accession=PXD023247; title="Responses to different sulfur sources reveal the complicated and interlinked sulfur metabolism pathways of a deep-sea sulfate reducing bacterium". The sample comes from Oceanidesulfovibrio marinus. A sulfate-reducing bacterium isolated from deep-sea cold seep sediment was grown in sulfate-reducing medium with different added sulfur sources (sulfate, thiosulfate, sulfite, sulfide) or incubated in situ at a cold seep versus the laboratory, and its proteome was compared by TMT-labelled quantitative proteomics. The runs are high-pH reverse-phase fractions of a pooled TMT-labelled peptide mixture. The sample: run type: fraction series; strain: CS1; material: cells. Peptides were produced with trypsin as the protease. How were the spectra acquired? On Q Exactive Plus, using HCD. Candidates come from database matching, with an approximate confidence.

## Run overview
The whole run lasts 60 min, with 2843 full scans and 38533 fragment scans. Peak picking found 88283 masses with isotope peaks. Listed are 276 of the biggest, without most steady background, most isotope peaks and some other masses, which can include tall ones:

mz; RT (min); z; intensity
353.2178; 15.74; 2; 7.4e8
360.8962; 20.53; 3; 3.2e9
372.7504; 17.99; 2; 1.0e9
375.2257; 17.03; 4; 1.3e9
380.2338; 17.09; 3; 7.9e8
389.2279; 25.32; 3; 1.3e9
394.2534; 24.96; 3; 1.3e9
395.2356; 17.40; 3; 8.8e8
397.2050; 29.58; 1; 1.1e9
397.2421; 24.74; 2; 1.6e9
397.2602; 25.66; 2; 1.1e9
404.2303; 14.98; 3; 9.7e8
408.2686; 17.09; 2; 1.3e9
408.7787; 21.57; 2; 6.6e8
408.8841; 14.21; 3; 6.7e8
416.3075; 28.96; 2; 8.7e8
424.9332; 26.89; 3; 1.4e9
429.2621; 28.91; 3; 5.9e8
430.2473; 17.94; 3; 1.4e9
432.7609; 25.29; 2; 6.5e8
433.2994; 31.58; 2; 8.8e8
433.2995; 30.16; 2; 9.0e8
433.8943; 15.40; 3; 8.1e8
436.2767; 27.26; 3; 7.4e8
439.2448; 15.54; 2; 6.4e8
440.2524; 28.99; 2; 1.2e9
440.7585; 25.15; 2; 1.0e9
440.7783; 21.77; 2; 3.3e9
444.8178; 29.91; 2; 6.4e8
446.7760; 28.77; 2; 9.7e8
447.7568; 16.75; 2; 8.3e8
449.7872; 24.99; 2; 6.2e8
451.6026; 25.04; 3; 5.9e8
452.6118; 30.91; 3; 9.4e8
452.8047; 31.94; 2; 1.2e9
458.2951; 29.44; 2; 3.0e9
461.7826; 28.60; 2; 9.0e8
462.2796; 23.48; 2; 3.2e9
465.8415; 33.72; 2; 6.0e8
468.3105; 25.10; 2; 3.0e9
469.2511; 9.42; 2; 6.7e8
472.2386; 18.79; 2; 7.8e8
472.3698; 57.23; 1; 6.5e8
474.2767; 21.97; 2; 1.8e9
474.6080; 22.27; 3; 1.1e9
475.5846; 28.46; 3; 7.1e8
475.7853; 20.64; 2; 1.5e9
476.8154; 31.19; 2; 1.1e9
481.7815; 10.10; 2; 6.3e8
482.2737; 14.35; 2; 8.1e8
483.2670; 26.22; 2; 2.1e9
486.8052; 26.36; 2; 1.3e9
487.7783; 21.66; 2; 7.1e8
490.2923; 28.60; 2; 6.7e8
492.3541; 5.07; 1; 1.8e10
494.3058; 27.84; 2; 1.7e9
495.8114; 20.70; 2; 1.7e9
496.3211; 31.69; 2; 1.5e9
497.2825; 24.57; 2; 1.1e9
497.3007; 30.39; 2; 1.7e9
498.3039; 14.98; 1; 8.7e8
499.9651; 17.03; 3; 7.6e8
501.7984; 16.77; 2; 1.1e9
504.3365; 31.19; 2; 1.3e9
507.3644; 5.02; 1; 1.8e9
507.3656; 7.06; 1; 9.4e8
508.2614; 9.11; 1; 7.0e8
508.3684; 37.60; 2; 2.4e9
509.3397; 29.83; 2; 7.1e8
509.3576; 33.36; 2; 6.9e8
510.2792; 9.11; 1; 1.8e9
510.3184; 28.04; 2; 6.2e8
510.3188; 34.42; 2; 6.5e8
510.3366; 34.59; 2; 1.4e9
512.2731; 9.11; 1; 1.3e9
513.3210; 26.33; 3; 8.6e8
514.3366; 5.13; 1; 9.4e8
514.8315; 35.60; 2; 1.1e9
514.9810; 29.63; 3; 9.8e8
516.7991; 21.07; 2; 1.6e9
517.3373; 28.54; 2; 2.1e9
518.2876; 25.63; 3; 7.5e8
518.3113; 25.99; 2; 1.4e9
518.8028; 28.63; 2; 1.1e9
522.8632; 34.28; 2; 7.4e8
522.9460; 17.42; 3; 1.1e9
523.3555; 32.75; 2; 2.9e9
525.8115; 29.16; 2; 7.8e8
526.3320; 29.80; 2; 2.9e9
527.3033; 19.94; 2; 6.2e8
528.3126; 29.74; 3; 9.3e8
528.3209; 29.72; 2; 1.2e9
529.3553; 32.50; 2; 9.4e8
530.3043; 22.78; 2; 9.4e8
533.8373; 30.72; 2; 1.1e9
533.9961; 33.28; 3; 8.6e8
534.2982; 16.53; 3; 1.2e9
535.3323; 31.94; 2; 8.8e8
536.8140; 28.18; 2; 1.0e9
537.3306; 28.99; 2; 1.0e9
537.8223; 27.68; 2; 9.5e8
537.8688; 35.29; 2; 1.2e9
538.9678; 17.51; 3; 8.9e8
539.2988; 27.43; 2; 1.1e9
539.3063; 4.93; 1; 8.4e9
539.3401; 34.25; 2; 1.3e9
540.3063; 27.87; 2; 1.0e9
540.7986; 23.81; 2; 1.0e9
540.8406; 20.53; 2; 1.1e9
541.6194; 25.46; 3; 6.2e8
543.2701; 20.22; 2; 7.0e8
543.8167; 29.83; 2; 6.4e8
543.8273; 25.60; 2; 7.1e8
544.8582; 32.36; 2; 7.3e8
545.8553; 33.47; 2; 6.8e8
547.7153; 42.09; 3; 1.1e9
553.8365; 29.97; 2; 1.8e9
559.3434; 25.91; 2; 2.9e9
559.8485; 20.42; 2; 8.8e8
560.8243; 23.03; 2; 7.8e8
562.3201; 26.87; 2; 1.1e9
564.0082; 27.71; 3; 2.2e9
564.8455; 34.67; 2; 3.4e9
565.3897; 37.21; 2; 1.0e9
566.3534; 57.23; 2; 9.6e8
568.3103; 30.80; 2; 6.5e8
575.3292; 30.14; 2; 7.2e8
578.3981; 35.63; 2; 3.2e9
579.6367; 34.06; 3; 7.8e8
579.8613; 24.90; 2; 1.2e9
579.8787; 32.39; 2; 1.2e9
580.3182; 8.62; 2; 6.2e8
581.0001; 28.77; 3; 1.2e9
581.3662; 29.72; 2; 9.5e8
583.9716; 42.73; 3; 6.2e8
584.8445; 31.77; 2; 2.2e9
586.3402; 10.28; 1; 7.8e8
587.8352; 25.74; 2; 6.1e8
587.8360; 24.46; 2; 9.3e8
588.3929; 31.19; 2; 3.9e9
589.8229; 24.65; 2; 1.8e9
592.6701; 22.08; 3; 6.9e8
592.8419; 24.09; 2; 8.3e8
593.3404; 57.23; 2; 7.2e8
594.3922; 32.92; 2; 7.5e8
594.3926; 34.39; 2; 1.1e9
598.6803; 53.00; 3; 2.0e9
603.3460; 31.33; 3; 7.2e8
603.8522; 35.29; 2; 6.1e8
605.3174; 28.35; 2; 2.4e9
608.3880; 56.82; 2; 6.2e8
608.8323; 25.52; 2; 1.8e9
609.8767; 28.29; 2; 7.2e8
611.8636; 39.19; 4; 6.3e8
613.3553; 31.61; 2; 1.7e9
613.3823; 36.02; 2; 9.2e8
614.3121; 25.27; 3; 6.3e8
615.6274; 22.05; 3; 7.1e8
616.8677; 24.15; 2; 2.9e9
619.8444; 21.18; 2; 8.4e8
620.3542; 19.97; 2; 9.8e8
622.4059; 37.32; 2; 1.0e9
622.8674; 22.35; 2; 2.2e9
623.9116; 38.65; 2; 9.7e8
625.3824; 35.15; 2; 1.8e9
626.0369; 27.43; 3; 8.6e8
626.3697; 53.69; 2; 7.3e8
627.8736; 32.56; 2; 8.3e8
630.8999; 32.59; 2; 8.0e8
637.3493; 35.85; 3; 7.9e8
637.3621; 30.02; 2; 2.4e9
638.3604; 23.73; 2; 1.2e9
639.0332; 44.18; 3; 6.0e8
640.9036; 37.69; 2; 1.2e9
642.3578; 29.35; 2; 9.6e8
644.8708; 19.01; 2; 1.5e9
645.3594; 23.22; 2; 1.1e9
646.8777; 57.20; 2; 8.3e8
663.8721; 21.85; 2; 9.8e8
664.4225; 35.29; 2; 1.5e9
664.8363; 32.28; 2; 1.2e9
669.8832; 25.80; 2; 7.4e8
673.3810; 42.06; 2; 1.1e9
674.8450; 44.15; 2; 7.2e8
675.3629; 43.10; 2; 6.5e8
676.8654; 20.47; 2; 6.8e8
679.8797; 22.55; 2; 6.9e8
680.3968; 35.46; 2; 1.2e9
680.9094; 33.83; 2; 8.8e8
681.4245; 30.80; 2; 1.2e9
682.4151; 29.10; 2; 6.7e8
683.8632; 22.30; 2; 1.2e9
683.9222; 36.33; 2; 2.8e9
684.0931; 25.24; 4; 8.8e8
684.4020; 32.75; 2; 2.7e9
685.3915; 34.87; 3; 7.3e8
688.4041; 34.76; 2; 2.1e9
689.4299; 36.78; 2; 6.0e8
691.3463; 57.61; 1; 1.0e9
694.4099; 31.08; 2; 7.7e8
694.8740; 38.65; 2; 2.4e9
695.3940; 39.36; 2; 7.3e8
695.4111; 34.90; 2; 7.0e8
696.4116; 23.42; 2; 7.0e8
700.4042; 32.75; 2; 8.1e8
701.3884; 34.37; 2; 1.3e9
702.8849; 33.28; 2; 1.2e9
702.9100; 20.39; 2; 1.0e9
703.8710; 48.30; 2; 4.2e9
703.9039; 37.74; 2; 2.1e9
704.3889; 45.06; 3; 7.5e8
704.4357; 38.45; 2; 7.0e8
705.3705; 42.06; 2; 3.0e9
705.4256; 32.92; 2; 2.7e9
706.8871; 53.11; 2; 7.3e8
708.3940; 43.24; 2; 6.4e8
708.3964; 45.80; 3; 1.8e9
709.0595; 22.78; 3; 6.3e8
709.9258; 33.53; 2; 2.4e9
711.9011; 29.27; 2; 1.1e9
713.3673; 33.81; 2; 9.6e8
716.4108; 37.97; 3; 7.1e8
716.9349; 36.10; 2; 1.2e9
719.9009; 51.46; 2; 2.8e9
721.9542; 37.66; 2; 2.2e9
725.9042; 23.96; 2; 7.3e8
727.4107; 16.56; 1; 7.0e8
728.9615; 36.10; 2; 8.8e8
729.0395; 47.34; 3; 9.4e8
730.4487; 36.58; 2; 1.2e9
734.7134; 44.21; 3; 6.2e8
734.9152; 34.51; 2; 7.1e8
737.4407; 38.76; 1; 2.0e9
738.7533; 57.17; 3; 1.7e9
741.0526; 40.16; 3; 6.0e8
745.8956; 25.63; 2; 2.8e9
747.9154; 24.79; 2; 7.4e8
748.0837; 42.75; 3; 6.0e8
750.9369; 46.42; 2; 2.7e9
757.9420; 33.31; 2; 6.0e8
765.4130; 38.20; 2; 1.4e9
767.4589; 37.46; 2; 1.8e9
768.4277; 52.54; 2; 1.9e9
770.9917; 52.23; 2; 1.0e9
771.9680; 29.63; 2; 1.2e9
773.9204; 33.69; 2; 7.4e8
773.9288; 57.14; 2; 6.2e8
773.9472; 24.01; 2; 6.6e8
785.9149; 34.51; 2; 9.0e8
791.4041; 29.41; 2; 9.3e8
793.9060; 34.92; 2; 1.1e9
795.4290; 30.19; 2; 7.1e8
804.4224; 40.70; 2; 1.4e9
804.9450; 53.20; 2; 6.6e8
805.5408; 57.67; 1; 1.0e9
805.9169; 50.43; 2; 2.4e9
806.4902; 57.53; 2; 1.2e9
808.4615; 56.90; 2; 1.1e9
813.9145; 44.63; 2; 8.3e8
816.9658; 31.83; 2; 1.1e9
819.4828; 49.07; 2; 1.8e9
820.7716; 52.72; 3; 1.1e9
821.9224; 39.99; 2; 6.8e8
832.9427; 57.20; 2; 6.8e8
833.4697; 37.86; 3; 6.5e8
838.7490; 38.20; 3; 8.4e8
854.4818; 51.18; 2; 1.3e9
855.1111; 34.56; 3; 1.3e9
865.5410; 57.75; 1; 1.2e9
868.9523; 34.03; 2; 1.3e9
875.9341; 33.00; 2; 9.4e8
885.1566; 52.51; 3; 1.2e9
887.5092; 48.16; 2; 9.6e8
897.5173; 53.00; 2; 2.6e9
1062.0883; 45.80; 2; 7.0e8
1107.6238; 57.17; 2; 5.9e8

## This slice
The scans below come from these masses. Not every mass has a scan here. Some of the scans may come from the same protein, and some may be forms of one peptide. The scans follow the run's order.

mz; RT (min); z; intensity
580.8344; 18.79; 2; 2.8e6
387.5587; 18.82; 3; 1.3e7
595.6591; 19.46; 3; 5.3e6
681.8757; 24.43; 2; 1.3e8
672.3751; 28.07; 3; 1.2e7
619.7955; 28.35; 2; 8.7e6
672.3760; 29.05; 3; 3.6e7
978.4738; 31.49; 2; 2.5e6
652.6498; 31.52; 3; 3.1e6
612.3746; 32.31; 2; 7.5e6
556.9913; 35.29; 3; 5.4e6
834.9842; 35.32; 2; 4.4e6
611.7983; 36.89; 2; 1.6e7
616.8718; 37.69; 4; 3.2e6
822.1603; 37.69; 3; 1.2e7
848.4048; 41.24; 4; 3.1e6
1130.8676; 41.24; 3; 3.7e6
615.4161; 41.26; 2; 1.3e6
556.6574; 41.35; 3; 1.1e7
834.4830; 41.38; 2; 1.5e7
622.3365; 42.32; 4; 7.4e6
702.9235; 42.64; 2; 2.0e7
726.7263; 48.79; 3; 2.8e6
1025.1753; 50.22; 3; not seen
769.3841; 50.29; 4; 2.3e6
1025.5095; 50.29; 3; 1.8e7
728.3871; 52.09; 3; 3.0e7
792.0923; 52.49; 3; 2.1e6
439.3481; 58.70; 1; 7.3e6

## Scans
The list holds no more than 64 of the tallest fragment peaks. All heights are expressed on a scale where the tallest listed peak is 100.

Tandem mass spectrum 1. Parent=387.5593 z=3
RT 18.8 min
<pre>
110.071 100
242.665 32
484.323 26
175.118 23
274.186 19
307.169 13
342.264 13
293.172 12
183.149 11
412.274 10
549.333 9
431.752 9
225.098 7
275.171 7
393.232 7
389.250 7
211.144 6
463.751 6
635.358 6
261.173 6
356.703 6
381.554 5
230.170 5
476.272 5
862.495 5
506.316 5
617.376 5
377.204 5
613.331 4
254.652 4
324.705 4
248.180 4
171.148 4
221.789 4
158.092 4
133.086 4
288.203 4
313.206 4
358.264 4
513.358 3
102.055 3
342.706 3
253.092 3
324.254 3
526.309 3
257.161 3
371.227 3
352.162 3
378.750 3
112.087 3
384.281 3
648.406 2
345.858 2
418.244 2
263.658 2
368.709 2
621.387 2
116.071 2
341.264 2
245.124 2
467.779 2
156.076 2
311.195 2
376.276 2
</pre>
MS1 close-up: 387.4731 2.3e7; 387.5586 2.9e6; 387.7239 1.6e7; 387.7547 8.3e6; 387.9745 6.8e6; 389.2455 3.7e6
Rank 1: (tmt)-YLEHTLR (0.99)
Protein: Adenylosuccinate synthetase (purA, A0ABX6NJT5)
Fragment matches:
mz,ion
175.12,y(1)
288.20,y(2)
389.25,y(3)
526.31,y(4)
263.66,y(4)²⁺
393.23,b(1)
506.32,b(2)
635.36,b(3)
158.09,y(1)-NH3
254.65,y(4)-H2O²⁺
381.55,parent-H2O³⁺
102.06,immonium E
110.07,immonium H
112.09,immonium R-NH3
230.17,intact tag

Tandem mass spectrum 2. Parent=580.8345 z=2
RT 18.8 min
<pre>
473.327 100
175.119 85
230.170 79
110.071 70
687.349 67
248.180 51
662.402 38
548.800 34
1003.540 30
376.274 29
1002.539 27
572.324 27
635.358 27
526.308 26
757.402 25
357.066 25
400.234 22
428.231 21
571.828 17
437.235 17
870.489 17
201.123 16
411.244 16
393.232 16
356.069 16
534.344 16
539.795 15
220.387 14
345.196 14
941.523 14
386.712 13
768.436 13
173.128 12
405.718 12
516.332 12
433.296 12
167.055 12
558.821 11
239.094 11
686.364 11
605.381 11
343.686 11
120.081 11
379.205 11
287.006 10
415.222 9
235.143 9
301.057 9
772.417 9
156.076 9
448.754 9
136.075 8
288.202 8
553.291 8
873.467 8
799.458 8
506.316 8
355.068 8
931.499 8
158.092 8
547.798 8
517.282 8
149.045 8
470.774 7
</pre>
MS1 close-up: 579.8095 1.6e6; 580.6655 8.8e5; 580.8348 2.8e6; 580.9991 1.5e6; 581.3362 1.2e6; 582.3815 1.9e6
Same neutral mass as scan 1, at another charge and at about the same time. The peaks in common include scan 1's b(1), b(2), b(3), y(1), y(2) and y(4).
Rank 1: (tmt)-YLEHTLR (0.99)
Protein: Adenylosuccinate synthetase (purA, A0ABX6NJT5)
Fragment matches:
mz,ion
175.12,y(1)
288.20,y(2)
526.31,y(4)
768.44,y(6)
393.23,b(1)
506.32,b(2)
635.36,b(3)
772.42,b(4)
386.71,b(4)²⁺
873.47,b(5)
437.24,b(5)²⁺
158.09,y(1)-NH3
428.23,b(5)-H2O²⁺
571.83,parent-H2O²⁺
572.32,parent-NH3²⁺
110.07,immonium H
136.08,immonium Y
230.17,intact tag

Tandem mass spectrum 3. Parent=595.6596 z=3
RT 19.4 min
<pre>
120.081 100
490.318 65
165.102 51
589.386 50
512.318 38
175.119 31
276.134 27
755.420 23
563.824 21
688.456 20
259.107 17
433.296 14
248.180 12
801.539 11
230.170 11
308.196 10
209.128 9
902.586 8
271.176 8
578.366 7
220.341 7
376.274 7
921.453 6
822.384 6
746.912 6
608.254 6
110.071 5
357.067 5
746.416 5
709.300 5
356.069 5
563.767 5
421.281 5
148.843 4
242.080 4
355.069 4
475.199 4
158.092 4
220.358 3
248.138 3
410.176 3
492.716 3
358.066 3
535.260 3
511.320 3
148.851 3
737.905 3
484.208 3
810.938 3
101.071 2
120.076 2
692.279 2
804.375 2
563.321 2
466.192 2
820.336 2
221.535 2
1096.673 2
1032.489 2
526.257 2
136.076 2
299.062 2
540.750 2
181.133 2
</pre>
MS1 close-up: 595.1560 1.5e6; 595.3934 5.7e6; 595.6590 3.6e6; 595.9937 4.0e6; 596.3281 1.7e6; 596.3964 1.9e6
Rank 1: FQGGNNAGHTLVVGGK(tmt) (0.99)
Protein: Adenylosuccinate synthetase (purA, A0ABX6NJT5)
Fragment matches:
mz,ion
376.27,y(1)
433.30,y(2)
490.32,y(3)
589.39,y(4)
688.46,y(5)
801.54,y(6)
902.59,y(7)
1096.67,y(9)
755.42,y(14)²⁺
276.13,b(2)
492.72,b(10)²⁺
511.32,y(8)-H2O²⁺
746.42,y(14)-H2O²⁺
746.91,y(14)-NH3²⁺
810.94,y(15)-NH3²⁺
259.11,b(2)-NH3
484.21,b(10)-NH3²⁺
540.75,b(11)-NH3²⁺
248.14,a(2)
101.07,immonium Q
110.07,immonium H
120.08,immonium F
230.17,intact tag

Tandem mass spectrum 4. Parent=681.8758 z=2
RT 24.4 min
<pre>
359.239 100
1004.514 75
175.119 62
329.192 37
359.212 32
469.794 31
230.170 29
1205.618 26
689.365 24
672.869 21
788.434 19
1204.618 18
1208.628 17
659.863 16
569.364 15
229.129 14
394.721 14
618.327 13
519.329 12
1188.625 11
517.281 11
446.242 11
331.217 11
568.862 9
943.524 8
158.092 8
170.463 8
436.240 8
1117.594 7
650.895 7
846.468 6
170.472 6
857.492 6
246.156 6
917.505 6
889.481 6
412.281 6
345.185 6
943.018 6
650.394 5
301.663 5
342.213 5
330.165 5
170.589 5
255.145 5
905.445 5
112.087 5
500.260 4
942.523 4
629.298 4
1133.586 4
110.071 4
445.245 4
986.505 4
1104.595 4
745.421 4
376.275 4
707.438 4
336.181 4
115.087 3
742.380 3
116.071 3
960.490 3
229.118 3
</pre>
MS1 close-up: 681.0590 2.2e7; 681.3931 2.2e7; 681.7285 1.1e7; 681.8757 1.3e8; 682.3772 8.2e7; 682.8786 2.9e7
Rank 1: (tmt)-ESATAVTDLAR (0.99)
Protein: PAS domain-containing protein (E8L03_18510, A0ABX6NJG5)
Fragment matches:
mz,ion
175.12,y(1)
246.16,y(2)
359.24,y(3)
745.42,y(7)
846.47,y(8)
917.51,y(9)
359.21,b(1)
446.24,b(2)
517.28,b(3)
618.33,b(4)
689.37,b(5)
788.43,b(6)
889.48,b(7)
1004.51,b(8)
1117.59,b(9)
1188.63,b(10)
158.09,y(1)-NH3
229.13,y(2)-NH3
342.21,y(3)-NH3
986.51,b(8)-H2O
331.22,a(1)
672.87,parent-H2O²⁺
229.12,int. DL
330.17,int. TDL
112.09,immonium R-NH3
230.17,intact tag

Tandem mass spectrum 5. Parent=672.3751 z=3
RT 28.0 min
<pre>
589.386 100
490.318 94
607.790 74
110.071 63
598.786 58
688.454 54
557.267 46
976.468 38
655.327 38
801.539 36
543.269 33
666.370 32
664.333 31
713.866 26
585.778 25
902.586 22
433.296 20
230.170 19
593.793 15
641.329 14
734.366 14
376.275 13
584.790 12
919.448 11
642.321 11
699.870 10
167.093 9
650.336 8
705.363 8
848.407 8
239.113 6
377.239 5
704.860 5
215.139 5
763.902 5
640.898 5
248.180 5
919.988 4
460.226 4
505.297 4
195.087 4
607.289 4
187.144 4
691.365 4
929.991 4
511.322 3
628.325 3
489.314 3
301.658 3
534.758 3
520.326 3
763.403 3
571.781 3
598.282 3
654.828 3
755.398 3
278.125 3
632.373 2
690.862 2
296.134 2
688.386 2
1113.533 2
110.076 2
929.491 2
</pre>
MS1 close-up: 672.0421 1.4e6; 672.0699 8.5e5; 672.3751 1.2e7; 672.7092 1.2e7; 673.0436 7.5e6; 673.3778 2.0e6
Compared with scan 3, the neutral mass is about 230.15 Da heavier. Recurring here: that scan's y(1), y(2), y(3), y(4), y(5), y(6) and y(7). Moved by the same mass, divided by the ion's charge: scan 3's b(10)²⁺ to 607.79.
Rank 1: (tmt)-FQGGN(deam)NAGHTLVVGGK(tmt) (0.95)
Protein: Adenylosuccinate synthetase (purA, A0ABX6NJT5)
Fragment matches:
mz,ion
376.28,y(1)
433.30,y(2)
490.32,y(3)
589.39,y(4)
688.45,y(5)
801.54,y(6)
902.59,y(7)
520.33,y(8)²⁺
377.24,b(1)
505.30,b(2)
734.37,b(5)
848.41,b(6)
919.45,b(7)
976.47,b(8)
1113.53,b(9)
557.27,b(9)²⁺
607.79,b(10)²⁺
664.33,b(11)²⁺
713.87,b(12)²⁺
763.40,b(13)²⁺
511.32,y(8)-H2O²⁺
632.37,y(11)-H2O²⁺
598.79,b(10)-H2O²⁺
655.33,b(11)-H2O²⁺
704.86,b(12)-H2O²⁺
666.37,parent-H2O³⁺
167.09,int. GH-CO
187.14,int. TL-CO
195.09,int. GH
215.14,int. TL
239.11,int. HT
278.13,int. GHT-H2O
296.13,int. GHT
110.07,immonium H
230.17,intact tag
705.36,b(12)-H2O²⁺ M+1
763.90,b(13)²⁺ M+1

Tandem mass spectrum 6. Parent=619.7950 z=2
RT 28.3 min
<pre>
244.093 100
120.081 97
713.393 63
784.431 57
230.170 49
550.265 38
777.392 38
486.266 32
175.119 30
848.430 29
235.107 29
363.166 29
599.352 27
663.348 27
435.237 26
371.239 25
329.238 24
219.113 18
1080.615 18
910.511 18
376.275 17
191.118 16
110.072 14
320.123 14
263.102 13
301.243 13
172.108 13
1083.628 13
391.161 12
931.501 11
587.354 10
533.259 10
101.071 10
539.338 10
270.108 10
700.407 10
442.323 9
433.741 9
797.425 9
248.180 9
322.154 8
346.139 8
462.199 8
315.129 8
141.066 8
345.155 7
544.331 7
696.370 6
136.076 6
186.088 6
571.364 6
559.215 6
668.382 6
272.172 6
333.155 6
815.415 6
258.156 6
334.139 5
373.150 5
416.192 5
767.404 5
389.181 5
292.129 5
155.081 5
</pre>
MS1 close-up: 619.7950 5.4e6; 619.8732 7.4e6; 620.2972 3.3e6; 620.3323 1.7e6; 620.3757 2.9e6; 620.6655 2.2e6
Rank 1: AGDFANLDLM(ox)R (0.99)
Protein: Adenylosuccinate synthetase (purA, A0ABX6NJT5)
Fragment matches:
mz,ion
175.12,y(1)
322.15,y(2)
435.24,y(3)
550.27,y(4)
663.35,y(5)
777.39,y(6)
848.43,y(7)
244.09,b(3)
391.16,b(4)
462.20,b(5)
258.16,y(2)-CH4SO
371.24,y(3)-CH4SO
486.27,y(4)-CH4SO
599.35,y(5)-CH4SO
713.39,y(6)-CH4SO
784.43,y(7)-CH4SO
931.50,y(8)-CH4SO
373.15,b(4)-H2O
559.22,b(6)-NH3
101.07,a(2)
363.17,a(4)
320.12,int. GDF
333.16,int. FAN
334.14,int. DFA
120.08,immonium F

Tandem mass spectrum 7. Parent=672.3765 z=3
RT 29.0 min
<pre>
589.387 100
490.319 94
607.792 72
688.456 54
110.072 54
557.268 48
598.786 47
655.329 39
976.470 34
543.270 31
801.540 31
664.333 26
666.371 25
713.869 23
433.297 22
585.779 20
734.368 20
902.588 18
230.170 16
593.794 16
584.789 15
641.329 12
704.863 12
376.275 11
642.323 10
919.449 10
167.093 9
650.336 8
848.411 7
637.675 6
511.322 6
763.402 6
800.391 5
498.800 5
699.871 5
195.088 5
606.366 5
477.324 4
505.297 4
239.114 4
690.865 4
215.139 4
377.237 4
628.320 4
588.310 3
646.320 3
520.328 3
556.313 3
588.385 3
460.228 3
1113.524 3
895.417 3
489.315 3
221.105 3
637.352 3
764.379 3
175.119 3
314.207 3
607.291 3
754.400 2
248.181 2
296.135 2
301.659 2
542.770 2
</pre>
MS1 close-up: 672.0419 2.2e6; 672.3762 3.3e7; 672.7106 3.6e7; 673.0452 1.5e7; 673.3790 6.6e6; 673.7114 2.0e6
Same precursor as scan 5. Recurring here: scan 5's y(1), y(2), y(3), y(4), y(5), y(6), y(7) and y(8)²⁺.
Rank 1: (tmt)-FQGGN(deam)NAGHTLVVGGK(tmt) (0.95)
Protein: Adenylosuccinate synthetase (purA, A0ABX6NJT5)
Fragment matches:
mz,ion
376.28,y(1)
433.30,y(2)
490.32,y(3)
589.39,y(4)
688.46,y(5)
801.54,y(6)
902.59,y(7)
520.33,y(8)²⁺
377.24,b(1)
505.30,b(2)
734.37,b(5)
848.41,b(6)
919.45,b(7)
976.47,b(8)
1113.52,b(9)
557.27,b(9)²⁺
607.79,b(10)²⁺
664.33,b(11)²⁺
713.87,b(12)²⁺
763.40,b(13)²⁺
511.32,y(8)-H2O²⁺
598.79,b(10)-H2O²⁺
655.33,b(11)-H2O²⁺
704.86,b(12)-H2O²⁺
754.40,b(13)-H2O²⁺
666.37,parent-H2O³⁺
167.09,int. GH-CO
195.09,int. GH
215.14,int. TL
221.11,int. HT-H2O
239.11,int. HT
296.14,int. GHT
314.21,int. TLV
110.07,immonium H
230.17,intact tag

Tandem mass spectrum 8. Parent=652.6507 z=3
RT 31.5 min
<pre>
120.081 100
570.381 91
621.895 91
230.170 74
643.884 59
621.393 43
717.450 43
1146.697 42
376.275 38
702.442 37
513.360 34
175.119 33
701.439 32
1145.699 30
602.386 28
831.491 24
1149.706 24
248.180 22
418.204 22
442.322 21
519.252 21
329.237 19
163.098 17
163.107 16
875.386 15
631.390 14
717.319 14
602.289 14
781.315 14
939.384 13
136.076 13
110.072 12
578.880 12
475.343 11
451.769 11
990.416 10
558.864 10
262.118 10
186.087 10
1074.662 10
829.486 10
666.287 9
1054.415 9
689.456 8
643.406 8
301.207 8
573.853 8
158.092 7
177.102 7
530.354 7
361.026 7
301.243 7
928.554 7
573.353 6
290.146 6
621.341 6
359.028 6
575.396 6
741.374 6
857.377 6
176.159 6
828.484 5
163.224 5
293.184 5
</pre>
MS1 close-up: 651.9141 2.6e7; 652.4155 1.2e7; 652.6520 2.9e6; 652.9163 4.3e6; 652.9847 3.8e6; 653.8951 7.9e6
Rank 1: (tmt)-VIAGFNADGTDM(ox)TGADR (0.99)
Protein: PAS domain-containing protein (E8L03_18510, A0ABX6NJG5)
Fragment matches:
mz,ion
175.12,y(1)
290.15,y(2)
418.20,y(4)
519.25,y(5)
666.29,y(6)
781.32,y(7)
939.38,y(9)
1054.42,y(10)
329.24,b(1)
442.32,b(2)
513.36,b(3)
570.38,b(4)
717.45,b(5)
831.49,b(6)
158.09,y(1)-NH3
602.29,y(6)-CH4SO
717.32,y(7)-CH4SO
875.39,y(9)-CH4SO
990.42,y(10)-CH4SO
301.24,a(1)
689.46,a(5)
120.08,immonium F
230.17,intact tag

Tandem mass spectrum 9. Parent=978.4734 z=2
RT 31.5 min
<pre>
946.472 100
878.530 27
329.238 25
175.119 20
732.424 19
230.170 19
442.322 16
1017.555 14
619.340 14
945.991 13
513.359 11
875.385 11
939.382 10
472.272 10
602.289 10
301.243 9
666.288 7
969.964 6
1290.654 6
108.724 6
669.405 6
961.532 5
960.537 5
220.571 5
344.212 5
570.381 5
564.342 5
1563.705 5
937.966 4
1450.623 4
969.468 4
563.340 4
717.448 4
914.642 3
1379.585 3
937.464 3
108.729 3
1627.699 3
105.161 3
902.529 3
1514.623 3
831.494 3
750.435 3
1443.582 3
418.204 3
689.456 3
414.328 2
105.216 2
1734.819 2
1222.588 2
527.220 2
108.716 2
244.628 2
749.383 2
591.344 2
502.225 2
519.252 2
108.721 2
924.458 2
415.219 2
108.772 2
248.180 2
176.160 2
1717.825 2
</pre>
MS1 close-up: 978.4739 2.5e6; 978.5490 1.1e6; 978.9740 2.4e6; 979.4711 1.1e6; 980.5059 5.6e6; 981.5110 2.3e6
Same neutral mass as scan 8, in a different charge state and at about the same time. Recurring here: scan 8's b(4), b(5), b(6), y(1), y(4), y(5), y(6) and y(9).
Rank 1: (tmt)-VIAGFNADGTDM(ox)TGADR (0.99)
Protein: PAS domain-containing protein (E8L03_18510, A0ABX6NJG5)
Fragment matches:
mz,ion
175.12,y(1)
418.20,y(4)
519.25,y(5)
666.29,y(6)
939.38,y(9)
1443.58,y(14)
1514.62,y(15)
1627.70,y(16)
329.24,b(1)
442.32,b(2)
513.36,b(3)
570.38,b(4)
717.45,b(5)
831.49,b(6)
902.53,b(7)
1017.56,b(8)
1290.65,b(11)
502.23,y(5)-NH3
602.29,y(6)-CH4SO
875.39,y(9)-CH4SO
1379.59,y(14)-CH4SO
1450.62,y(15)-CH4SO
1563.71,y(16)-CH4SO
1717.83,b(16)-CH4SO
301.24,a(1)
414.33,a(2)
689.46,a(5)
946.47,parent-CH4SO²⁺
969.47,parent-H2O²⁺
969.96,parent-NH3²⁺
230.17,intact tag

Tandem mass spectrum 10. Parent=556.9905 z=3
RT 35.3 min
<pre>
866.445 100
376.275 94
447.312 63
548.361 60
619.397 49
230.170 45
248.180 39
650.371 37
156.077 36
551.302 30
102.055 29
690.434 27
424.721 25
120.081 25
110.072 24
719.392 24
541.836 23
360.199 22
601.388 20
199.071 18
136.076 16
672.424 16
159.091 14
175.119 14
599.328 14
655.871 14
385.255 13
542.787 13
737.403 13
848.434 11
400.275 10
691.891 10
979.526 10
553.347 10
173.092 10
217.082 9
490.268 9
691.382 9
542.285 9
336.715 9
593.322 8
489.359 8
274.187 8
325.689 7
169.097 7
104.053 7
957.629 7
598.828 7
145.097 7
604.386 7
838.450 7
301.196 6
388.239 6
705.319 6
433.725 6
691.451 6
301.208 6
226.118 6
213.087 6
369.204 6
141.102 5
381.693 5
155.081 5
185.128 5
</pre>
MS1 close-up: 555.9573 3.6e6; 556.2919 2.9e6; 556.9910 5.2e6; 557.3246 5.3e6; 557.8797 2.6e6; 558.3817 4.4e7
Rank 1: (tmt)-SAYVSEIAATAK(tmt) (0.99)
Protein: PAS domain-containing protein (E8L03_18510, A0ABX6NJG5)
Fragment matches:
mz,ion
376.28,y(1)
447.31,y(2)
548.36,y(3)
619.40,y(4)
690.43,y(5)
388.24,b(2)
551.30,b(3)
650.37,b(4)
737.40,b(5)
866.45,b(6)
979.53,b(7)
601.39,y(4)-H2O
301.20,y(4)-H2O²⁺
672.42,y(5)-H2O
336.72,y(5)-H2O²⁺
719.39,b(5)-H2O
848.43,b(6)-H2O
838.45,a(6)
145.10,int. AT-CO
155.08,int. AT-H2O
173.09,int. AT
185.13,int. IA
199.07,int. SE-H2O
217.08,int. SE
102.06,immonium E
136.08,immonium Y
230.17,intact tag

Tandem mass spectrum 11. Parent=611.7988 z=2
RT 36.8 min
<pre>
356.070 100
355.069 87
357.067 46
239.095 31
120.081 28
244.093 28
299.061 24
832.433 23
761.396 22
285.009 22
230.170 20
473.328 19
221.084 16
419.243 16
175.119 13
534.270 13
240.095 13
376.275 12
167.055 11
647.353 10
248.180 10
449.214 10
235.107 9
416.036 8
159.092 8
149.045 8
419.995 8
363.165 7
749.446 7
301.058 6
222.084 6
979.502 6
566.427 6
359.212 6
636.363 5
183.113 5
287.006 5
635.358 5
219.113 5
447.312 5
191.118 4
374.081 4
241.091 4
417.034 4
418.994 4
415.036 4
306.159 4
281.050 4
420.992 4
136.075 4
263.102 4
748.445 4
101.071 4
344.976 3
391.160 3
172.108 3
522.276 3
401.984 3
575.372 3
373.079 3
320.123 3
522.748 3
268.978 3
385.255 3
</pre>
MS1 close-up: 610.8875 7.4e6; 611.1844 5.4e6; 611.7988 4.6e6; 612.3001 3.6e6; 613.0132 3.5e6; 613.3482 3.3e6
Compared with scan 6, this peptide measures about 15.99 Da lighter. The peaks in common include that scan's b(3), b(4) and y(1). Moved by the same mass: that scan's y(2) to 306.16, y(3) to 419.24, y(4) to 534.27, y(5) to 647.35, y(6) to 761.40.
Rank 1: AGDFANLDLMR (0.99)
Protein: Adenylosuccinate synthetase (purA, A0ABX6NJT5)
Fragment matches:
mz,ion
175.12,y(1)
306.16,y(2)
419.24,y(3)
534.27,y(4)
647.35,y(5)
761.40,y(6)
832.43,y(7)
979.50,y(8)
244.09,b(3)
391.16,b(4)
101.07,a(2)
363.17,a(4)
320.12,int. GDF
120.08,immonium F

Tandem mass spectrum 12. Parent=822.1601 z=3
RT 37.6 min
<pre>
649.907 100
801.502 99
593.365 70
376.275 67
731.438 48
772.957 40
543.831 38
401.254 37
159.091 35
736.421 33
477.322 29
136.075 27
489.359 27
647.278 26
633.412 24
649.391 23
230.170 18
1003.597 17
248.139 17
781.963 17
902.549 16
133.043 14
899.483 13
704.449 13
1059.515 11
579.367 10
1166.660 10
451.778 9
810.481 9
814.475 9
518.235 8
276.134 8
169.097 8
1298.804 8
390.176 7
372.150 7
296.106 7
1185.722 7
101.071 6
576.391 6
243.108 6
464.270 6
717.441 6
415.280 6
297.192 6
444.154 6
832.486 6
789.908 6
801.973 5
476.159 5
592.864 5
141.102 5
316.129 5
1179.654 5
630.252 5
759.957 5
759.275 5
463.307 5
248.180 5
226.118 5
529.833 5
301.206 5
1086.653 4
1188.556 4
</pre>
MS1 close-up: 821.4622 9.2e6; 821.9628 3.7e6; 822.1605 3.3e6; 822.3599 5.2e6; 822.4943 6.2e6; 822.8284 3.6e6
Rank 1: (tmt)-K(tmt)IEQEVLYTTPAGVTK(tmt) (0.99)
Protein: PAS domain-containing protein (E8L03_18510, A0ABX6NJG5)
Fragment matches:
mz,ion
376.28,y(1)
477.32,y(2)
576.39,y(3)
633.41,y(4)
704.45,y(5)
801.50,y(6)
401.25,y(6)²⁺
902.55,y(7)
451.78,y(7)²⁺
1003.60,y(8)
1166.66,y(9)
415.28,b(3)²⁺
1086.65,b(5)
543.83,b(5)²⁺
1185.72,b(6)
593.37,b(6)²⁺
1298.80,b(7)
649.91,b(7)²⁺
731.44,b(8)²⁺
781.96,b(9)²⁺
832.49,b(10)²⁺
772.96,b(9)-H2O²⁺
141.10,int. PA-CO
169.10,int. PA
226.12,int. PAG
101.07,immonium Q
136.08,immonium Y
230.17,intact tag

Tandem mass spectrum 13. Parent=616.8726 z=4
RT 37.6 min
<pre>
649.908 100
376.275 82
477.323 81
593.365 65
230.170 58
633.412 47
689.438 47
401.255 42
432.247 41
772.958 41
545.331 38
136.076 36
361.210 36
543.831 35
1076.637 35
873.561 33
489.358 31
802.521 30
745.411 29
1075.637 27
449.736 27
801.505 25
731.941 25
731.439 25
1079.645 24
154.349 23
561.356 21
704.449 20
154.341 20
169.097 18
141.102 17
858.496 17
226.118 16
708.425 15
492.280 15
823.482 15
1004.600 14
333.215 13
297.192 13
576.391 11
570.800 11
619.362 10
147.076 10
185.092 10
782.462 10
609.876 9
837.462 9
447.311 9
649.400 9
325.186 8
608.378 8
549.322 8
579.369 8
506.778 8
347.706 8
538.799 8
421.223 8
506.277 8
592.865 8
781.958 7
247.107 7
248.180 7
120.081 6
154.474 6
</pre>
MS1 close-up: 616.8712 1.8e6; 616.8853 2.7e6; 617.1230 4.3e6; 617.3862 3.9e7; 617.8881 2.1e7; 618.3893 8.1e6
Same neutral mass as scan 12, at another charge and at about the same time. Recurring here: that scan's b(9)²⁺, y(1), y(2), y(3), y(4), y(5), y(6) and y(6)²⁺.
Rank 1: (tmt)-K(tmt)IEQEVLYTTPAGVTK(tmt) (0.99)
Protein: PAS domain-containing protein (E8L03_18510, A0ABX6NJG5)
Fragment matches:
mz,ion
376.28,y(1)
477.32,y(2)
576.39,y(3)
633.41,y(4)
704.45,y(5)
801.51,y(6)
401.26,y(6)²⁺
543.83,b(5)²⁺
593.37,b(6)²⁺
649.91,b(7)²⁺
731.44,b(8)²⁺
781.96,b(9)²⁺
772.96,b(9)-H2O²⁺
823.48,b(10)-H2O²⁺
141.10,int. PA-CO
169.10,int. PA
226.12,int. PAG
325.19,int. PAGV
136.08,immonium Y
230.17,intact tag
731.94,b(8)²⁺ M+1
782.46,b(9)²⁺ M+1

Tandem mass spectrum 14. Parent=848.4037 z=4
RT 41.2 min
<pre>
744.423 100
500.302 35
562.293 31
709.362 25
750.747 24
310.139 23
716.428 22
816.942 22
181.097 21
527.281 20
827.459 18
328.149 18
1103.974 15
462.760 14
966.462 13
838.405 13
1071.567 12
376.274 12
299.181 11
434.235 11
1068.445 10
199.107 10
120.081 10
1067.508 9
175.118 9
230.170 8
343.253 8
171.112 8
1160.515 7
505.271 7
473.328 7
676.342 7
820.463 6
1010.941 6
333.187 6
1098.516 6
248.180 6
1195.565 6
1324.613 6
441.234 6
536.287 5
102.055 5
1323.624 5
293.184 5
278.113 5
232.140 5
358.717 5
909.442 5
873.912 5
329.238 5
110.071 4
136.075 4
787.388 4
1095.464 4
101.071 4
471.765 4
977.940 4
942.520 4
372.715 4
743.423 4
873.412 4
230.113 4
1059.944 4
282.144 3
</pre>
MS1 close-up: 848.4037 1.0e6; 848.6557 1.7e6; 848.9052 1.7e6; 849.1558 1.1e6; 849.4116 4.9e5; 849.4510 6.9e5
Rank 1: (tmt)-VGGGPFPTELADC(cam)DGDHLQQTGAEFGATTGR (0.99)
Protein: Adenylosuccinate synthetase (purA, A0ABX6NJT5)
Fragment matches:
mz,ion
175.12,y(1)
232.14,y(2)
333.19,y(3)
434.24,y(4)
505.27,y(5)
562.29,y(6)
709.36,y(7)
838.41,y(8)
909.44,y(9)
966.46,y(10)
1067.51,y(11)
1195.57,y(12)
1323.62,y(13)
787.39,y(15)²⁺
873.41,y(17)²⁺
1010.94,y(19)²⁺
1068.45,y(20)²⁺
1103.97,y(21)²⁺
1160.52,y(22)²⁺
329.24,b(1)
500.30,b(4)
744.42,b(6)
942.52,b(8)
1071.57,b(9)
977.94,b(17)²⁺
1098.52,b(19)²⁺
1059.94,y(20)-NH3²⁺
1095.46,y(21)-NH3²⁺
716.43,a(6)
171.11,int. PT-CO
181.10,int. PT-H2O
199.11,int. PT
230.11,int. QT
310.14,int. PTE-H2O
328.15,int. PTE
441.23,int. PTEL
101.07,immonium Q
102.06,immonium E
110.07,immonium H
120.08,immonium F
230.17,intact tag
873.91,y(17)²⁺ M+1

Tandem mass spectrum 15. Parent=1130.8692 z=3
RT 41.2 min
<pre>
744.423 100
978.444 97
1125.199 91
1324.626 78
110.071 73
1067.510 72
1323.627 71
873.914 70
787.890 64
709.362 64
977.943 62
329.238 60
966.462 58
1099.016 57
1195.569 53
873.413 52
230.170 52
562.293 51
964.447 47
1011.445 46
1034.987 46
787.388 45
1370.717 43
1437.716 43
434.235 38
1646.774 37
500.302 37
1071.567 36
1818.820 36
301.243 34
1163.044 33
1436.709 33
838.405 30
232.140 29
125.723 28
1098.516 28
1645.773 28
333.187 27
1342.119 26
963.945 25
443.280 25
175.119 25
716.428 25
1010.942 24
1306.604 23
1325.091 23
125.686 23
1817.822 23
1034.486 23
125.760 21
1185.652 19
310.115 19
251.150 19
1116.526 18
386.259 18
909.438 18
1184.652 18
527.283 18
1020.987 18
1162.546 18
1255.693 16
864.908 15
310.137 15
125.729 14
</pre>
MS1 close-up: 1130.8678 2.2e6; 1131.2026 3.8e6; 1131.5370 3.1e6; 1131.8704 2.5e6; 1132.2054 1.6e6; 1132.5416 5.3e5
The same neutral mass as scan 14, at another charge and at about the same time. Recurring here: scan 14's y(9), y(10), y(11), y(12), y(13), y(15)²⁺, y(17)²⁺ and y(19)²⁺.
Rank 1: (tmt)-VGGGPFPTELADC(cam)DGDHLQQTGAEFGATTGR (0.99)
Protein: Adenylosuccinate synthetase (purA, A0ABX6NJT5)
Fragment matches:
mz,ion
175.12,y(1)
232.14,y(2)
333.19,y(3)
434.24,y(4)
562.29,y(6)
709.36,y(7)
838.41,y(8)
909.44,y(9)
966.46,y(10)
1067.51,y(11)
1195.57,y(12)
1323.63,y(13)
1436.71,y(14)
787.39,y(15)²⁺
873.41,y(17)²⁺
1010.94,y(19)²⁺
329.24,b(1)
386.26,b(2)
443.28,b(3)
500.30,b(4)
744.42,b(6)
1071.57,b(9)
1184.65,b(10)
1255.69,b(11)
1370.72,b(12)
1645.77,b(14)
1817.82,b(16)
977.94,b(17)²⁺
1034.49,b(18)²⁺
1098.52,b(19)²⁺
1162.55,b(20)²⁺
1306.60,y(13)-NH3
301.24,a(1)
716.43,a(6)
1125.20,parent-NH3³⁺
251.15,int. HL
310.12,int. GDH
110.07,immonium H
230.17,intact tag
787.89,y(15)²⁺ M+1
873.91,y(17)²⁺ M+1
978.44,b(17)²⁺ M+1
1011.45,y(19)²⁺ M+1
1034.99,b(18)²⁺ M+1
1099.02,b(19)²⁺ M+1
1163.04,b(20)²⁺ M+1
1185.65,b(10) M+1
1324.63,y(13) M+1
1437.72,y(14) M+1
1646.77,b(14) M+1
1818.82,b(16) M+1

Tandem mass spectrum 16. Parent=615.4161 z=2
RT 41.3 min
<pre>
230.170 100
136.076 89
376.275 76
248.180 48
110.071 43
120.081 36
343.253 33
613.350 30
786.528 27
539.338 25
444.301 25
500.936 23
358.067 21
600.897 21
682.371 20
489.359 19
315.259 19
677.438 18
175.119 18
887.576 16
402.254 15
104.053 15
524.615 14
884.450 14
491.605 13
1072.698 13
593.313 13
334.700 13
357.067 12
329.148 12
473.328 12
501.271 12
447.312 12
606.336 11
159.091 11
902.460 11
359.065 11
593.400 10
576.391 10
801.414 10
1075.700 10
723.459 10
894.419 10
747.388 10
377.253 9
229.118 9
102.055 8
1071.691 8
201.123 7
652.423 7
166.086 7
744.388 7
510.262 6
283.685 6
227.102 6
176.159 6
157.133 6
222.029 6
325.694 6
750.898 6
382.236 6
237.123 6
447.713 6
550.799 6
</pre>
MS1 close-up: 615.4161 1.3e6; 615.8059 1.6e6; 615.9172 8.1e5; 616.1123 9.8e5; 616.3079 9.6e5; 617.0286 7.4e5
Rank 1: (tmt)-ITPSILK(tmt) (0.90)
Protein: PAS domain-containing protein (E8L03_18510, A0ABX6NJG5)
Fragment matches:
mz,ion
376.28,y(1)
489.36,y(2)
786.53,y(5)
887.58,y(6)
343.25,b(1)
444.30,b(2)
723.46,b(5)-H2O
315.26,a(1)
230.17,intact tag

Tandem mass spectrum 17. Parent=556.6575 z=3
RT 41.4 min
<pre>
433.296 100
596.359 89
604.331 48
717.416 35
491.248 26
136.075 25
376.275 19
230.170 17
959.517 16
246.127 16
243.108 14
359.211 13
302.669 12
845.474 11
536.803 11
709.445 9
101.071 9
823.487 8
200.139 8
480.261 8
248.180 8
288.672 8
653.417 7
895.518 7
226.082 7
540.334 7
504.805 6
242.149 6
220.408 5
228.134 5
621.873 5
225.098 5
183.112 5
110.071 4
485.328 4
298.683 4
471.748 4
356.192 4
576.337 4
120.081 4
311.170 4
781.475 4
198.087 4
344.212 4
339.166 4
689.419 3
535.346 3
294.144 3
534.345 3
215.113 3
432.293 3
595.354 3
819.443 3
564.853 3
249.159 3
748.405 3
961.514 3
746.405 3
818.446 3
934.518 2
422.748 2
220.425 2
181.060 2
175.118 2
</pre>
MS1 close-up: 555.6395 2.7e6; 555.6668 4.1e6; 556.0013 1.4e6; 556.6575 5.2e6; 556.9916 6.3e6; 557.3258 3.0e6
Rank 1: (tmt)-NM(ox)LLQNLYGK(tmt) (0.99)
Protein: Adenylosuccinate synthetase (purA, A0ABX6NJT5)
Fragment matches:
mz,ion
376.28,y(1)
433.30,y(2)
596.36,y(3)
298.68,y(3)²⁺
709.45,y(4)
823.49,y(5)
344.21,b(1)
491.25,b(2)
604.33,b(3)
717.42,b(4)
845.47,b(5)
959.52,b(6)
934.52,y(6)-NH3
540.33,b(3)-CH4SO
653.42,b(4)-CH4SO
781.48,b(5)-CH4SO
895.52,b(6)-CH4SO
576.34,a(3)
689.42,a(4)
200.14,int. NL-CO
215.11,int. QN-CO
228.13,int. NL
242.15,int. LQ
243.11,int. QN
356.19,int. LQN
101.07,immonium Q
136.08,immonium Y
230.17,intact tag

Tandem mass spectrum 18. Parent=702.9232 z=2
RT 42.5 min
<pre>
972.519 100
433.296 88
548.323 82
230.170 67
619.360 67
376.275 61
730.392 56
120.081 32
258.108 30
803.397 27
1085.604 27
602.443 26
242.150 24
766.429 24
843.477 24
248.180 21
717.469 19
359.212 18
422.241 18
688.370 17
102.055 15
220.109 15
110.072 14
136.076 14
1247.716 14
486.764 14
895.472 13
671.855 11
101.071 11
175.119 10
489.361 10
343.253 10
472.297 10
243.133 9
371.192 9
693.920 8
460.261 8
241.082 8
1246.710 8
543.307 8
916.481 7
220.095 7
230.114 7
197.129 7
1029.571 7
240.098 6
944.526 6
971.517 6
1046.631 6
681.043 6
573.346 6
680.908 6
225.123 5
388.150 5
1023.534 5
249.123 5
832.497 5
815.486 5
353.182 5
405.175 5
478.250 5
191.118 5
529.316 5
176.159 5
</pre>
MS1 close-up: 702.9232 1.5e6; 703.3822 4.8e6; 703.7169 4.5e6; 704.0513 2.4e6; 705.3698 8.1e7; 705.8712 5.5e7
Rank 1: (tmt)-ETLDDLIK(tmt) (0.99)
Protein: 4Fe-4S dicluster domain-containing protein (E8L03_08970, A0ABX6NL04)
Fragment matches:
mz,ion
376.28,y(1)
489.36,y(2)
602.44,y(3)
717.47,y(4)
832.50,y(5)
1046.63,y(7)
359.21,b(1)
460.26,b(2)
573.35,b(3)
688.37,b(4)
803.40,b(5)
916.48,b(6)
1029.57,b(7)
693.92,parent-H2O²⁺
102.06,immonium E
230.17,intact tag

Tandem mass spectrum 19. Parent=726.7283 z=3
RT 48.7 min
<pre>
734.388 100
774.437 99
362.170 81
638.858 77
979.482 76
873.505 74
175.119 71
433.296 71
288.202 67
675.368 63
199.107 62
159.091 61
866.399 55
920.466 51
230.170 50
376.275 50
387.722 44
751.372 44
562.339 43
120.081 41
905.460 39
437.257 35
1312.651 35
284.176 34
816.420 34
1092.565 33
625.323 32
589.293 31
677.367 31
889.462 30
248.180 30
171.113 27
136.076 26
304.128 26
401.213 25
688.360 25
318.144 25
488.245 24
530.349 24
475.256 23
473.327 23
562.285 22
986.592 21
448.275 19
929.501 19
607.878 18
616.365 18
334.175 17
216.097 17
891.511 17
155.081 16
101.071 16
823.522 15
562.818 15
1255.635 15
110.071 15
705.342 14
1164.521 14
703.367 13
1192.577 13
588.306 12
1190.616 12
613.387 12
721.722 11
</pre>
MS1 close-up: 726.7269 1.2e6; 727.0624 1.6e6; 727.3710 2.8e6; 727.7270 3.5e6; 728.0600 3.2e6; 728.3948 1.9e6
Rank 1: (tmt)-MSNIVVLGSQWGDEGK(tmt) (0.99)
Protein: Adenylosuccinate synthetase (purA, A0ABX6NJT5)
Fragment matches:
mz,ion
376.28,y(1)
433.30,y(2)
562.34,y(3)
677.37,y(4)
734.39,y(5)
920.47,y(6)
1192.58,y(9)
562.29,b(3)
675.37,b(4)
774.44,b(5)
873.51,b(6)
986.59,b(7)
101.07,immonium Q
159.09,immonium W
230.17,intact tag

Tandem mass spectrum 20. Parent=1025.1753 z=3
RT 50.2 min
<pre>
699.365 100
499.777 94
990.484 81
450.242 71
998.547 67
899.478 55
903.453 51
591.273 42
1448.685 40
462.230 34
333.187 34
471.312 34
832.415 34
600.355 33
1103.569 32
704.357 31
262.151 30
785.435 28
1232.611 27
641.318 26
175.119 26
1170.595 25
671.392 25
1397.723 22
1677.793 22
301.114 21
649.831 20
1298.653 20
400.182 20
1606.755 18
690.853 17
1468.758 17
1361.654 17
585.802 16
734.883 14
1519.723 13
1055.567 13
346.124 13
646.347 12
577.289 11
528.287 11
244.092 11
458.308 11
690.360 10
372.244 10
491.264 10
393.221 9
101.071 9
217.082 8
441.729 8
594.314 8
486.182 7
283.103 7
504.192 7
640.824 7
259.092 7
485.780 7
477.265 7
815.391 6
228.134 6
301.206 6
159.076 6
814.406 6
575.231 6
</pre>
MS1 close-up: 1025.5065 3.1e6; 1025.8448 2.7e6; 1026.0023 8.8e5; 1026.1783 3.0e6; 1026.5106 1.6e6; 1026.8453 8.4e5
Rank 1: (tmt)-AAVEANNVGDQVASASEELSAQIEQASR (0.90)
Protein: PAS domain-containing protein (E8L03_18510, A0ABX6NJG5)
Fragment matches:
mz,ion
175.12,y(1)
262.15,y(2)
333.19,y(3)
301.21,b(1)
372.24,b(2)
471.31,b(3)
600.36,b(4)
671.39,b(5)
785.44,b(6)
899.48,b(7)
998.55,b(8)
1055.57,b(9)
1170.60,b(10)
1298.65,b(11)
1397.72,b(12)
1468.76,b(13)
814.41,y(7)-NH3
301.11,int. GDQ
346.12,int. SEE
400.18,int. VGDQ
101.07,immonium Q

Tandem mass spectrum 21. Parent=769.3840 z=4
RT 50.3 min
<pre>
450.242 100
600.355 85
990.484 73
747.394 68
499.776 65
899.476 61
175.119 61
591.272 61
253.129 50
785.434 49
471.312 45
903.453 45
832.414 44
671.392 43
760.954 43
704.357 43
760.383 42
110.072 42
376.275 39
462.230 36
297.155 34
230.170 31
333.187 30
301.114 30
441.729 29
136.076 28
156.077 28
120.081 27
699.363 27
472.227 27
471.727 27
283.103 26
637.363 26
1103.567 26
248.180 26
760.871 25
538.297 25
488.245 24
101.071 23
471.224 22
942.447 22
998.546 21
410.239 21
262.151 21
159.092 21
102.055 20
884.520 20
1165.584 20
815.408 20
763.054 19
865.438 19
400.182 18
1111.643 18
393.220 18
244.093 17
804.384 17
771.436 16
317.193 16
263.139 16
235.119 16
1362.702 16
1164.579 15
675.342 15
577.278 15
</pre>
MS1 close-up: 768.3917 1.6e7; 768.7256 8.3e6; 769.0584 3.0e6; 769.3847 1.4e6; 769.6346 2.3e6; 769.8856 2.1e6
Relative to scan 20, this peptide measures about 1.00 Da heavier. Recurring here: scan 20's b(4), b(5), b(6), b(7), b(8), y(1), y(2) and y(3).
Rank 1: (tmt)-AAVEANNVGDQVASASEELSAQIEQ(deam)ASR (0.99)
Protein: PAS domain-containing protein (E8L03_18510, A0ABX6NJG5)
Fragment matches:
mz,ion
175.12,y(1)
262.15,y(2)
333.19,y(3)
462.23,y(4)
591.27,y(5)
704.36,y(6)
832.41,y(7)
903.45,y(8)
990.48,y(9)
1103.57,y(10)
471.31,b(3)
600.36,b(4)
671.39,b(5)
785.43,b(6)
899.48,b(7)
998.55,b(8)
301.11,int. GDQ
400.18,int. VGDQ
101.07,immonium Q
102.06,immonium E
230.17,intact tag

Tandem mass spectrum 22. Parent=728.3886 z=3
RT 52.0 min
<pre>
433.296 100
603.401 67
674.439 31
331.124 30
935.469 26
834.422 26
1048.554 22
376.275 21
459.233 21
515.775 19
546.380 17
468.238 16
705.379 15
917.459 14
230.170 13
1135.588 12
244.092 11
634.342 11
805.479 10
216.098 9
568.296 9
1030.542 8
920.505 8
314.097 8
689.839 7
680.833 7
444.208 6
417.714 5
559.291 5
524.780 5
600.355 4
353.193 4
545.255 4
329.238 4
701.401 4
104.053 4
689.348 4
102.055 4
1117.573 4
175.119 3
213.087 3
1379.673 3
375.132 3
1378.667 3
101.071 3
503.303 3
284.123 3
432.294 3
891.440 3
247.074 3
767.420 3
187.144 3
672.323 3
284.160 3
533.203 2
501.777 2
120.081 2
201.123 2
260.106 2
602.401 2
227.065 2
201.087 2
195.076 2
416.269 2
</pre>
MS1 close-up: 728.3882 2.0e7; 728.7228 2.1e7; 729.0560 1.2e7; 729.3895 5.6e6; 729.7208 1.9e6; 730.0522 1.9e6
Rank 1: (tmt)-VSSMAETLSQDMAGLGK(tmt) (0.99)
Protein: PAS domain-containing protein (E8L03_18510, A0ABX6NJG5)
Fragment matches:
mz,ion
376.28,y(1)
433.30,y(2)
546.38,y(3)
603.40,y(4)
674.44,y(5)
805.48,y(6)
920.51,y(7)
568.30,y(9)²⁺
329.24,b(1)
416.27,b(2)
503.30,b(3)
634.34,b(4)
705.38,b(5)
834.42,b(6)
935.47,b(7)
1048.55,b(8)
1135.59,b(9)
1378.67,b(11)
515.78,y(8)-H2O²⁺
559.29,y(9)-H2O²⁺
917.46,b(7)-H2O
1030.54,b(8)-H2O
1117.57,b(9)-H2O
201.09,int. AE
201.12,int. LS
216.10,int. SQ
244.09,int. QD
247.07,int. DM
260.11,int. MAG
331.12,int. SQD
375.13,int. QDM
444.21,int. LSQD
101.07,immonium Q
102.06,immonium E
104.05,immonium M
230.17,intact tag
1379.67,b(11) M+1

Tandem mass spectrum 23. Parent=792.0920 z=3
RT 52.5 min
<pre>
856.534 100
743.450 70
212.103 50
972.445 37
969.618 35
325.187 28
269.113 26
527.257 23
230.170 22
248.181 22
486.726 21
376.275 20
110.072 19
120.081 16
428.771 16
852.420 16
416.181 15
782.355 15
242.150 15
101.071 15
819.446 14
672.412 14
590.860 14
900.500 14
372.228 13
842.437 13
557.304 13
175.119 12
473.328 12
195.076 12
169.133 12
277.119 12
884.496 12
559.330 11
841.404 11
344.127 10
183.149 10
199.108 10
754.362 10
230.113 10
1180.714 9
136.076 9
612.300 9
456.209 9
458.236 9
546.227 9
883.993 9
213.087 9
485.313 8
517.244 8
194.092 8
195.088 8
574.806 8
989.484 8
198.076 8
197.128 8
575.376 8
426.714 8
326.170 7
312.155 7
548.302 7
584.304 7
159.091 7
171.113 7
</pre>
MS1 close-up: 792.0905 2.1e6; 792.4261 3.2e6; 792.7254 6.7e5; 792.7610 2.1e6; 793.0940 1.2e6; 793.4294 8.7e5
Rank 1: (tmt)-VFVDELDTLAAQGIDVGPER isolated at M+1 (0.80)
Protein: Adenylosuccinate synthetase (purA, A0ABX6NJT5), if the peptide is right
Fragment matches:
mz,ion
175.12,y(1)
458.24,y(4)
557.30,y(5)
842.44,y(8)
575.38,b(3)
819.45,b(5)
101.07,immonium Q
120.08,immonium F
230.17,intact tag

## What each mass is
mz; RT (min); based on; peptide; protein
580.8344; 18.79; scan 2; (tmt)-YLEHTLR; purA
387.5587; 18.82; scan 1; (tmt)-YLEHTLR; purA
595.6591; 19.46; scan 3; FQGGNNAGHTLVVGGK(tmt); purA
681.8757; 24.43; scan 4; (tmt)-ESATAVTDLAR; PAS domain-containing protein (A0ABX6NJG5)
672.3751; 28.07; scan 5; (tmt)-FQGGN(deam)NAGHTLVVGGK(tmt); purA
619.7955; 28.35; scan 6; AGDFANLDLM(ox)R; purA
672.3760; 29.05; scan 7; (tmt)-FQGGN(deam)NAGHTLVVGGK(tmt); purA
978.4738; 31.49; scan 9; (tmt)-VIAGFNADGTDM(ox)TGADR; PAS domain-containing protein (A0ABX6NJG5)
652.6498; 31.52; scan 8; (tmt)-VIAGFNADGTDM(ox)TGADR; PAS domain-containing protein (A0ABX6NJG5)
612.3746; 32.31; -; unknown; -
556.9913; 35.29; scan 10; (tmt)-SAYVSEIAATAK(tmt); PAS domain-containing protein (A0ABX6NJG5)
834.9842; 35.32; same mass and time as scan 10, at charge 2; (tmt)-SAYVSEIAATAK(tmt); PAS domain-containing protein (A0ABX6NJG5)
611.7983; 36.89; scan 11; AGDFANLDLMR; purA
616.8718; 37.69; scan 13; (tmt)-K(tmt)IEQEVLYTTPAGVTK(tmt); PAS domain-containing protein (A0ABX6NJG5)
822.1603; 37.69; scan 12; (tmt)-K(tmt)IEQEVLYTTPAGVTK(tmt); PAS domain-containing protein (A0ABX6NJG5)
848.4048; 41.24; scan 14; (tmt)-VGGGPFPTELADC(cam)DGDHLQQTGAEFGATTGR; purA
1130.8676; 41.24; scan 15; (tmt)-VGGGPFPTELADC(cam)DGDHLQQTGAEFGATTGR; purA
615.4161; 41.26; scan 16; (tmt)-ITPSILK(tmt); PAS domain-containing protein (A0ABX6NJG5)
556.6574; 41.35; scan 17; (tmt)-NM(ox)LLQNLYGK(tmt); purA
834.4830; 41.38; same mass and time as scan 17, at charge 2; (tmt)-NM(ox)LLQNLYGK(tmt); purA
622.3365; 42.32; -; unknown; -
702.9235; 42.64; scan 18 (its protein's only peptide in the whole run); (tmt)-ETLDDLIK(tmt); 4Fe-4S dicluster domain-containing protein (A0ABX6NL04) (rests on one peptide)
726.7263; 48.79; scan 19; (tmt)-MSNIVVLGSQWGDEGK(tmt); purA
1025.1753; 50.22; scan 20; (tmt)-AAVEANNVGDQVASASEELSAQIEQASR; PAS domain-containing protein (A0ABX6NJG5)
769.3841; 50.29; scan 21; (tmt)-AAVEANNVGDQVASASEELSAQIEQ(deam)ASR; PAS domain-containing protein (A0ABX6NJG5)
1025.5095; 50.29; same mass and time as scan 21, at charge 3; (tmt)-AAVEANNVGDQVASASEELSAQIEQ(deam)ASR; PAS domain-containing protein (A0ABX6NJG5)
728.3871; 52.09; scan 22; (tmt)-VSSMAETLSQDMAGLGK(tmt); PAS domain-containing protein (A0ABX6NJG5)
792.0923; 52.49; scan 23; (tmt)-VFVDELDTLAAQGIDVGPER isolated at M+1 (uncertain); purA, if the peptide is right
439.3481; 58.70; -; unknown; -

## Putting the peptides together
- Scans 1, 2, 3, 5, 6, 7, 11, 14, 15, 17 and 19: 6 peptides of Adenylosuccinate synthetase (purA, A0ABX6NJT5). These scans cover residues 1-16, 33-48, 150-160, 171-180, 275-305 and 402-408 of its 427 residues. Scan 23 may belong here too.
- Scans 4, 8, 9, 10, 12, 13, 16, 20, 21 and 22: 7 peptides of PAS domain-containing protein (E8L03_18510, A0ABX6NJG5). These scans cover residues 112-128, 145-151, 269-280, 429-444, 490-517, 578-594 and 745-755 of its 770 residues.